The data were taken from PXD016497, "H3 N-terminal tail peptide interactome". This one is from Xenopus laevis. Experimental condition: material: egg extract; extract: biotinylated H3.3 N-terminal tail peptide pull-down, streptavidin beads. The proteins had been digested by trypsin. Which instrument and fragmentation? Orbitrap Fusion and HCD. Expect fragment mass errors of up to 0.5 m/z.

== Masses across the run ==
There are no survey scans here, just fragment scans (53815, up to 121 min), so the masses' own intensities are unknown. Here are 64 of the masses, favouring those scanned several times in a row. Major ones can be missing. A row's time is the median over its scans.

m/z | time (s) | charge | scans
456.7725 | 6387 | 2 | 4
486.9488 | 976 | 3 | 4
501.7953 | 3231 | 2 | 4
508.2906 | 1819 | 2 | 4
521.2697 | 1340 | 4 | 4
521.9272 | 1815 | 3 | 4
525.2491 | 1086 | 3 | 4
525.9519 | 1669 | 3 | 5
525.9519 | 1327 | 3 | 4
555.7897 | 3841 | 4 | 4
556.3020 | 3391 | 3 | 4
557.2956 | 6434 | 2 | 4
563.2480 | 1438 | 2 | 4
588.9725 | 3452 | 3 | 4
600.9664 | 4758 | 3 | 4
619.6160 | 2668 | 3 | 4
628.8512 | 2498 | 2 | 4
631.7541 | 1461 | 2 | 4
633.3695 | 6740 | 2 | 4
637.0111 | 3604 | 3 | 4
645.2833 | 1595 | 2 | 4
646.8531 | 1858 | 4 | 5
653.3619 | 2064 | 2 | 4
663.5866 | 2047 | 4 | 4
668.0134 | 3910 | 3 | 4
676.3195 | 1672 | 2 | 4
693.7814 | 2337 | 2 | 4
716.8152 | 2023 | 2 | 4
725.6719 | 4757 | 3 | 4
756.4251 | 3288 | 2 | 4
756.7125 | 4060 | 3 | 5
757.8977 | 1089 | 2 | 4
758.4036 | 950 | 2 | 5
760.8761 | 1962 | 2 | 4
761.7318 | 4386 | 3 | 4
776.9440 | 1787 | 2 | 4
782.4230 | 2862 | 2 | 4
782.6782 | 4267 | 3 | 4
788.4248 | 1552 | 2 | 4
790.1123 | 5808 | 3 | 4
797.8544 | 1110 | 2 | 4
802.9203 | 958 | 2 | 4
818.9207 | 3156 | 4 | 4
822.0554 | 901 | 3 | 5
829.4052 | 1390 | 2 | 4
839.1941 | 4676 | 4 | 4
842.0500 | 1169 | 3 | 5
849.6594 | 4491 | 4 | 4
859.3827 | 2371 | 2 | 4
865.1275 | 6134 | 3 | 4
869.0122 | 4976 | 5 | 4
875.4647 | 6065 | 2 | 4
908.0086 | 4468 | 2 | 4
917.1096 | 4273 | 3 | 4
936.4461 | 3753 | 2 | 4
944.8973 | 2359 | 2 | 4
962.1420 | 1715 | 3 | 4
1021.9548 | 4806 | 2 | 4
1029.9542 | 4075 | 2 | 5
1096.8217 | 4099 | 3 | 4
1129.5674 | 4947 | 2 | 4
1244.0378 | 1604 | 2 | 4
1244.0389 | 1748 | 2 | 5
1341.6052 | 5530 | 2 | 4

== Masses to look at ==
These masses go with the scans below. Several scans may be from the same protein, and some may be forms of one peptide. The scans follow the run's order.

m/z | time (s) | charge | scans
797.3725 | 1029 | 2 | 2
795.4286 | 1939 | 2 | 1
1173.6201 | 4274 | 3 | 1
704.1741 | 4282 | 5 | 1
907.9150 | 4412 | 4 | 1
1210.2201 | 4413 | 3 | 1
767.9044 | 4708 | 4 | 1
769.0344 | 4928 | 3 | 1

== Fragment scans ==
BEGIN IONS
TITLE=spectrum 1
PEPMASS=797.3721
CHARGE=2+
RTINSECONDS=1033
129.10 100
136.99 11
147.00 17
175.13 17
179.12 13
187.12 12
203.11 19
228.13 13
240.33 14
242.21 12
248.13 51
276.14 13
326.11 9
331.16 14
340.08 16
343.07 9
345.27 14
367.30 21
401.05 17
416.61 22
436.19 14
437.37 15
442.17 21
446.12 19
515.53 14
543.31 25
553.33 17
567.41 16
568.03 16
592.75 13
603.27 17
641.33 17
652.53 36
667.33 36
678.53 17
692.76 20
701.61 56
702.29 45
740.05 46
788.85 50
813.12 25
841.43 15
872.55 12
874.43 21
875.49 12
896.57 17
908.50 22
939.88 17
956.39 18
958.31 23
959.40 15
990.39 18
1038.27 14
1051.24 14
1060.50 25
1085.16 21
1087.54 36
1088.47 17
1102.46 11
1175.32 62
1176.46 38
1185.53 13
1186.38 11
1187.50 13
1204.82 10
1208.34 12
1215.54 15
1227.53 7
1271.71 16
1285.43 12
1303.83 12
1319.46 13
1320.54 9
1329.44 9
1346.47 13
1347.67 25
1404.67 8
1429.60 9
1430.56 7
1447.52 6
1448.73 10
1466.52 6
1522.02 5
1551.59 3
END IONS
Proposed sequence: DNGIRPSSMEQMTK, 0.98
From: Trifunctional enzyme subunit beta, mitochondrial (XELAEV_18028316mg, A0A974HKZ7)
Fragment ions: 129.10 [y1-H2O] | 248.13 [y2] | 740.05 [y13++ or b7] | 1087.54 [b10] | 1347.67 [y12-NH3] | 958.31 [b9] | 147.00 [y1] | 1088.47 [b10 iso1] | 959.40 [b9 iso1] | 1215.54 [b11] | 1038.27 [y9] | 1346.47 [b12] | 1329.44 [b12-NH3] | 1429.60 [b13-H2O] | 1447.52 [b13]

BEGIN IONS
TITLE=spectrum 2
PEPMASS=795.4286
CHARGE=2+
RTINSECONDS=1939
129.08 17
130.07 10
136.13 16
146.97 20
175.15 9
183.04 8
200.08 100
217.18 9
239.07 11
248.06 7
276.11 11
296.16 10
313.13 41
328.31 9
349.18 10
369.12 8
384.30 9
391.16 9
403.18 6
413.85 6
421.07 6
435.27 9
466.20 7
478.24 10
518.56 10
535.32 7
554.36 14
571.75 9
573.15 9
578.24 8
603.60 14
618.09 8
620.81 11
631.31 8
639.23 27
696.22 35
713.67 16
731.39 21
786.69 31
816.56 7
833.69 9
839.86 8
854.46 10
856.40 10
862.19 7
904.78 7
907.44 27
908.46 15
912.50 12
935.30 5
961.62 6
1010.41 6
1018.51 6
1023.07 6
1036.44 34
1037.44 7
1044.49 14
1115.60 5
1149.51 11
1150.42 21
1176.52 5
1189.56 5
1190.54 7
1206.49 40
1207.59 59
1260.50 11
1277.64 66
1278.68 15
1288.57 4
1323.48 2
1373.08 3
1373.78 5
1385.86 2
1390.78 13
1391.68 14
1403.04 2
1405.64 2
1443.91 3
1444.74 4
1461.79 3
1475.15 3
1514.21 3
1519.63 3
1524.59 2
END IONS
Proposed sequence: AQIAGLESSLRDTTK, 0.99
From: Lamin-B3 (lmnb3.L, P10999)
Fragment ions: 200.08 [b2] | 1277.64 [y12] | 313.13 [b3] | 1206.49 [y11] | 696.22 [y13++] | 1036.44 [y9] | 786.69 [p-H2O++] | 907.44 [y8] | 639.23 [y12++] | 146.97 [y1] | 129.08 [y1-H2O] | 908.46 [y8 iso1] | 1278.68 [y12 iso1] | 1391.68 [y13 iso1] | 554.36 [b6] | 1390.78 [y13] | 1149.51 [y10] | 1260.50 [y12-NH3] | 296.16 [b3-NH3] | 349.18 [y3] | 384.30 [b4] | 183.04 [b2-NH3] | 248.06 [y2] | 1037.44 [y9 iso1] | 1018.51 [y9-H2O] | 1373.78 [y13-NH3] | 1189.56 [y11-NH3]

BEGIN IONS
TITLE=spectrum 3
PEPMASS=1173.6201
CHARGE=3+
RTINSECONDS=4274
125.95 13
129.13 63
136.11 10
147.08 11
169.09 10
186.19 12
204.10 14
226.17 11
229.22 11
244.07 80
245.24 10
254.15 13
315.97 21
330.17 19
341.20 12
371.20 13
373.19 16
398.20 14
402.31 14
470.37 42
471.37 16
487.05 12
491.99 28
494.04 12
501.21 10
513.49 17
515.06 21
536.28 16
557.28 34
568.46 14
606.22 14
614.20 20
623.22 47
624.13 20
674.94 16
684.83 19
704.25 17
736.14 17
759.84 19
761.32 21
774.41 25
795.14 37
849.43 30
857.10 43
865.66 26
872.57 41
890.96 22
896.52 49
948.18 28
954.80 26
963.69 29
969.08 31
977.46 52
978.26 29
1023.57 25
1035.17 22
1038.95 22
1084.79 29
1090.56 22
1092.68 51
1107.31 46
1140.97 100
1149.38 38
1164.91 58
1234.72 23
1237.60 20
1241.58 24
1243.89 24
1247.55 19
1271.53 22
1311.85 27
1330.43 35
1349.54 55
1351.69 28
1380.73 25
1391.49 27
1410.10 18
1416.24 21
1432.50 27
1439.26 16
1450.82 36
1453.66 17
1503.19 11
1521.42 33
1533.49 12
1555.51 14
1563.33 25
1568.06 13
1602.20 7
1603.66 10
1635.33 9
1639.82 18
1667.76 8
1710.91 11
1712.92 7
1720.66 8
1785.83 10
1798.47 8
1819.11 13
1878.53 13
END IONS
Proposed sequence: LKPAFIKPHGSVTAANSSFLTDGASAVLIMSEEK as its M+2 isotope, 0.90
From: Trifunctional enzyme subunit beta, mitochondrial (XELAEV_18028316mg, A0A974HKZ7)
Fragment ions: 129.13 [y1-H2O] | 1349.54 [y13] | 977.46 [b19++] | 1092.68 [y32+++] | 623.22 [y5] | 857.10 [b26+++] | 1450.82 [y14] | 557.28 [b5] | 849.43 [y7] | 1084.79 [b21++] | 491.99 [y4] | 1391.49 [b28++] | 1311.85 [y26++] | 1234.72 [y12] | 624.13 [y5 iso1] | 759.84 [b15++] | 736.14 [y6] | 606.22 [y5-NH3] | 1710.91 [y16] | 147.08 [y1]

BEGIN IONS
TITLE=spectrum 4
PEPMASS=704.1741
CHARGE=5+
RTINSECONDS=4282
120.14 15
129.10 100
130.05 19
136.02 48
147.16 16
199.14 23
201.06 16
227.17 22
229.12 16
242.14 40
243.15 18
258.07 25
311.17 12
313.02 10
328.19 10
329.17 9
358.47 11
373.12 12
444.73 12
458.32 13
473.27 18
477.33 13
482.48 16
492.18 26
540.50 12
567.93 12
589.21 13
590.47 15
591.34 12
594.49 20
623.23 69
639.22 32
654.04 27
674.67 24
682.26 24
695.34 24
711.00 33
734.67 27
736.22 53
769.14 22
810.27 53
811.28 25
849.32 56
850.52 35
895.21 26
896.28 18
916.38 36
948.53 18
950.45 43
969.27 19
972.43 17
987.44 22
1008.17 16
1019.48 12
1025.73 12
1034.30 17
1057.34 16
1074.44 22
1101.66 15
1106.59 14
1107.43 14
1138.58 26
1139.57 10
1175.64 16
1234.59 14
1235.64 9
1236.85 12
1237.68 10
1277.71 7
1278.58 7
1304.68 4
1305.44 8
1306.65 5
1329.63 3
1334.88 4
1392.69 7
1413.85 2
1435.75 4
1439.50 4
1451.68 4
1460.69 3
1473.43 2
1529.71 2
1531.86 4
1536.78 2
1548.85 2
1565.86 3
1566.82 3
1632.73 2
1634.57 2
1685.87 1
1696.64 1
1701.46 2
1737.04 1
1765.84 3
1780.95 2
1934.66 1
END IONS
Proposed sequence: LKPAFIKPHGSVTAANSSFLTDGASAVLIMSEEK, 0.90
From: Trifunctional enzyme subunit beta, mitochondrial (XELAEV_18028316mg, A0A974HKZ7)
Fragment ions: 129.10 [y1-H2O] | 623.23 [y5] | 849.32 [y7] | 736.22 [y6] | 242.14 [b2] | 492.18 [y4] | 258.07 [y2-H2O] | 987.44 [y29+++] | 948.53 [y8] | 1034.30 [b20++] | 147.16 [y1] | 120.14 [F immonium] | 1234.59 [y12] | 1106.59 [y10] | 589.21 [y11++ or b11++] | 311.17 [a3] | 1019.48 [y9] | 1235.64 [y12 iso1] | 1334.88 [b27++]

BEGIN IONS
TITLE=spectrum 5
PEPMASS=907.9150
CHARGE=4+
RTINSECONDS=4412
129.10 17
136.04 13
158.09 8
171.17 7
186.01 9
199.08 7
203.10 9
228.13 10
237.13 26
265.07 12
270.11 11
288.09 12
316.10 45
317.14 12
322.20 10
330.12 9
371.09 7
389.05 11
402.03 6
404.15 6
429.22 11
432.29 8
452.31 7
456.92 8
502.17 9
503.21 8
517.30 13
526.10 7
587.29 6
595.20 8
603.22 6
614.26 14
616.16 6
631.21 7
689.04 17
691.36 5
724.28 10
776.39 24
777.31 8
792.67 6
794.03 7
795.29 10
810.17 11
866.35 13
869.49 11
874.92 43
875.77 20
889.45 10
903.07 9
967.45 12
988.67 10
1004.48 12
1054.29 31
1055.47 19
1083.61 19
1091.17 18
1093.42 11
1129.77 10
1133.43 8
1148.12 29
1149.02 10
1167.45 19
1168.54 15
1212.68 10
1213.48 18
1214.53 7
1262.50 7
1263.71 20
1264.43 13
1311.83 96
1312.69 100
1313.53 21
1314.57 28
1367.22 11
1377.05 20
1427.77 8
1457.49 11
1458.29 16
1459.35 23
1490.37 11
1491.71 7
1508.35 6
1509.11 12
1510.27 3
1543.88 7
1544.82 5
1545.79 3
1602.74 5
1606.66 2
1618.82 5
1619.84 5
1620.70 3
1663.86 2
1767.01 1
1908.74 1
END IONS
Proposed sequence: SDIINATYEPTEEECEWKVEEEDISGDLKEK, 0.99
From: Nucleosome assembly protein 1-like 1-A (nap1l1-a, Q4U0Y4)
Fragment ions: 1312.69 [b22++] | 1311.83 [y22++] | 316.10 [b3] | 874.92 [y22+++] | 1148.12 [y19++] | 776.39 [y7] | 1083.61 [y18++] | 129.10 [y1-H2O] | 614.26 [b6] | 136.04 [Y immonium] | 517.30 [y4] | 967.45 [y16++] | 288.09 [a3] | 1004.48 [y9] | 429.22 [b4] | 1457.49 [y24++] | 1367.22 [y23-H2O++] | 810.17 [y14++] | 1212.68 [y20++] | 889.45 [y8] | 903.07 [y15++] | 203.10 [b2] | 777.31 [y7 iso1] | 1133.43 [y10] | 1262.50 [y11] | 1543.88 [y26++] | 526.10 [b5-NH3] | 404.15 [y3] | 1508.35 [y25++] | 1619.84 [y14 iso1] | 1618.82 [y14]

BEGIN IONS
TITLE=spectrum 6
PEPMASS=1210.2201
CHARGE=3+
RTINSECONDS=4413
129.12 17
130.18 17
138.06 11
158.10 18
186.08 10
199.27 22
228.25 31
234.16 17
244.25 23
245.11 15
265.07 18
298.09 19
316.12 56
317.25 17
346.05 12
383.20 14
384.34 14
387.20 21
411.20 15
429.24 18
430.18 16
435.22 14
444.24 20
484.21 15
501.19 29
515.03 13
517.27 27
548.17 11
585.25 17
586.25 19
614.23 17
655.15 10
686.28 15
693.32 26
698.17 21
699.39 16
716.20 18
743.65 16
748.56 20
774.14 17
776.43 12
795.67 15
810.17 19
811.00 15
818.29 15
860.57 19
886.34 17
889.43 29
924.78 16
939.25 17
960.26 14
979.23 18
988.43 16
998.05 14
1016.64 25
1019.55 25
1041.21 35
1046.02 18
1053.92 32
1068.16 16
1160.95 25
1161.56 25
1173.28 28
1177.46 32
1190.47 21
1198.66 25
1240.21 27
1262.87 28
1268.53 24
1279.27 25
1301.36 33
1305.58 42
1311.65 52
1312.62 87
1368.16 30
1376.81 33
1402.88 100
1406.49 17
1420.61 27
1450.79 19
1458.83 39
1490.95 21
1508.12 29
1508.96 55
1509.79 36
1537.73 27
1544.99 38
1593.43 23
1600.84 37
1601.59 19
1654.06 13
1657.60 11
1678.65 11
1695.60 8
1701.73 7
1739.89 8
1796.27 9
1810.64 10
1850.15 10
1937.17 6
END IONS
The same neutral mass as scan 5, at another charge and at about the same time. Recurring here: that scan's b4, b6, y4, y7, y8, y14++, y22++ and y25++.
Proposed sequence: SDIINATYEPTEEECEWKVEEEDISGDLKEK, 0.90
From: Nucleosome assembly protein 1-like 1-A (nap1l1-a, Q4U0Y4)
Fragment ions: 316.12 [b3] | 1311.65 [y22++] | 1600.84 [y27++] | 1508.12 [y25++] | 889.43 [y8] | 517.27 [y4] | 387.20 [y3-NH3] | 298.09 [b3-H2O] | 586.25 [a6] | 810.17 [y14++] | 429.24 [b4] | 614.23 [b6] | 129.12 [y1-H2O] | 411.20 [b4-H2O] | 776.43 [y7] | 1657.60 [y28++] | 1695.60 [b15]

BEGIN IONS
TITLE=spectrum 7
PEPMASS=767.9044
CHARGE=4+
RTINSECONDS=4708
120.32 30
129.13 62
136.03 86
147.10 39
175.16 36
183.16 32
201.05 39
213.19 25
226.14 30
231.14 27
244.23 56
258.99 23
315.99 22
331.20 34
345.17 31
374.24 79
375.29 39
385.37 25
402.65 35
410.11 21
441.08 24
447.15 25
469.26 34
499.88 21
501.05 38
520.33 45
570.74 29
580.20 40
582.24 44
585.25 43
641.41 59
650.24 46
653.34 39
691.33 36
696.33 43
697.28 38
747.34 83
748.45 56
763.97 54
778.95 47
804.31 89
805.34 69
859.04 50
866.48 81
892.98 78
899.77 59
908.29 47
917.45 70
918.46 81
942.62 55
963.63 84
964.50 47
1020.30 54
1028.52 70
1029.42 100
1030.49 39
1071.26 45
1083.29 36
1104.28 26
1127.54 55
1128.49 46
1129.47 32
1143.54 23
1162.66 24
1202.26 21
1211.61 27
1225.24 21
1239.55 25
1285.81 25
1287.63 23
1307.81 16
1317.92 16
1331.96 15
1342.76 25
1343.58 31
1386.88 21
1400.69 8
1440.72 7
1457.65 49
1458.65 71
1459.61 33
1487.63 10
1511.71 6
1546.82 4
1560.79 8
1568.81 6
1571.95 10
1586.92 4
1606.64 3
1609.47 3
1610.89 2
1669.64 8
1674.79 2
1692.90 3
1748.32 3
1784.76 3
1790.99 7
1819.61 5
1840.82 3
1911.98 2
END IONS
Proposed sequence: AYLRDFVYVSQDPKDQLLLGPAYATPK, 0.99
From: a variant or close relative of Trifunctional enzyme subunit beta, mitochondrial (XELAEV_18028316mg, A0A974HKZ7)
Fragment ions: 804.31 [y8] | 136.03 [Y immonium] | 963.63 [b16++] | 747.34 [y7] | 374.24 [y7++] | 1028.52 [b8] | 917.45 [y9] | 129.13 [y1-H2O] | 899.77 [b15++] | 244.23 [y2] | 1127.54 [b9] | 942.62 [b25+++] | 1020.30 [b17++] | 1457.65 [b12] | 650.24 [y6] | 1128.49 [b9 iso1] | 147.10 [y1] | 402.65 [y8++] | 345.17 [y3] | 226.14 [y2-H2O] | 1342.76 [b11] | 1143.54 [y11] | 499.88 [y14-H2O+++ or y14-NH3+++] | 1386.88 [y13] | 1440.72 [b12-NH3]

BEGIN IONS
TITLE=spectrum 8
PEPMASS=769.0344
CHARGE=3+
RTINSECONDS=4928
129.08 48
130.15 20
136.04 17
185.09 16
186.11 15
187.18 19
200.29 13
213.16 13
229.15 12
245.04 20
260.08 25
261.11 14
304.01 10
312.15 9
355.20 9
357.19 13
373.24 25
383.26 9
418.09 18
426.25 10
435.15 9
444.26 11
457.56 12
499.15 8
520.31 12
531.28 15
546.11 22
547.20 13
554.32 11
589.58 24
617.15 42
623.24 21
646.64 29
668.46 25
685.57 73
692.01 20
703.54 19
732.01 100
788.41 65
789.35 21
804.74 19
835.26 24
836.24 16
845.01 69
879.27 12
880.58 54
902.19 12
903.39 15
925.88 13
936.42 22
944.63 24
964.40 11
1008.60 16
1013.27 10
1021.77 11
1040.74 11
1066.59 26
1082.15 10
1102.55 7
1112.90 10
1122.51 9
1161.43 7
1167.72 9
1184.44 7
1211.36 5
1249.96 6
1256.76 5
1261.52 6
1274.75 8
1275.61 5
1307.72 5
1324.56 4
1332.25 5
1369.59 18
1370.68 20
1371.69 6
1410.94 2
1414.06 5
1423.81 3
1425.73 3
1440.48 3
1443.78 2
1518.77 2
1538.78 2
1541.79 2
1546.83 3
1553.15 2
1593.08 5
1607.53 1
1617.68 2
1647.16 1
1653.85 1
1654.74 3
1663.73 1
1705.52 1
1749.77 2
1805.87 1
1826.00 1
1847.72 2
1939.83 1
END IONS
Proposed sequence: [+42.0106]-MDEQALLGLNPNASADYRER, 0.99
From: Exportin-T (xpot.L, A0A8J1MLF5)
Fragment ions: 732.01 [y13++] | 845.01 [y15++] | 788.41 [y14++] | 880.58 [y16++] | 617.15 [b5] | 646.64 [y11++] | 1066.59 [y19++] | 944.63 [y17++] | 589.58 [y10++] | 546.11 [b4] | 623.24 [y4] | 703.54 [y12++] | 418.09 [b3] | 136.04 [Y immonium] | 879.27 [y7-NH3] | 1013.27 [b9] | 304.01 [y2] | 312.15 [y4++] | 1161.43 [y10-NH3]

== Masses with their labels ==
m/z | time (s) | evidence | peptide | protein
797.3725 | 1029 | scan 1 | DNGIRPSSMEQMTK | Trifunctional enzyme subunit beta, mitochondrial (A0A974HKZ7)
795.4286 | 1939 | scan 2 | AQIAGLESSLRDTTK | lmnb3.L
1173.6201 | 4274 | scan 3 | LKPAFIKPHGSVTAANSSFLTDGASAVLIMSEEK as its M+2 isotope | Trifunctional enzyme subunit beta, mitochondrial (A0A974HKZ7)
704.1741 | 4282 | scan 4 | LKPAFIKPHGSVTAANSSFLTDGASAVLIMSEEK | Trifunctional enzyme subunit beta, mitochondrial (A0A974HKZ7)
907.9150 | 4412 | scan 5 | SDIINATYEPTEEECEWKVEEEDISGDLKEK | nap1l1-a
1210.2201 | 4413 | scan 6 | SDIINATYEPTEEECEWKVEEEDISGDLKEK | nap1l1-a
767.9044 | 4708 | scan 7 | AYLRDFVYVSQDPKDQLLLGPAYATPK | a variant or close relative of Trifunctional enzyme subunit beta, mitochondrial (A0A974HKZ7)
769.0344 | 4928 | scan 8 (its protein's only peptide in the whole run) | [+42.0106]-MDEQALLGLNPNASADYRER | xpot.L (rests on one peptide)

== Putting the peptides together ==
- Scans 1, 3, 4 and 7: 3 peptides of Trifunctional enzyme subunit beta, mitochondrial (XELAEV_18028316mg, A0A974HKZ7) or of its close relatives.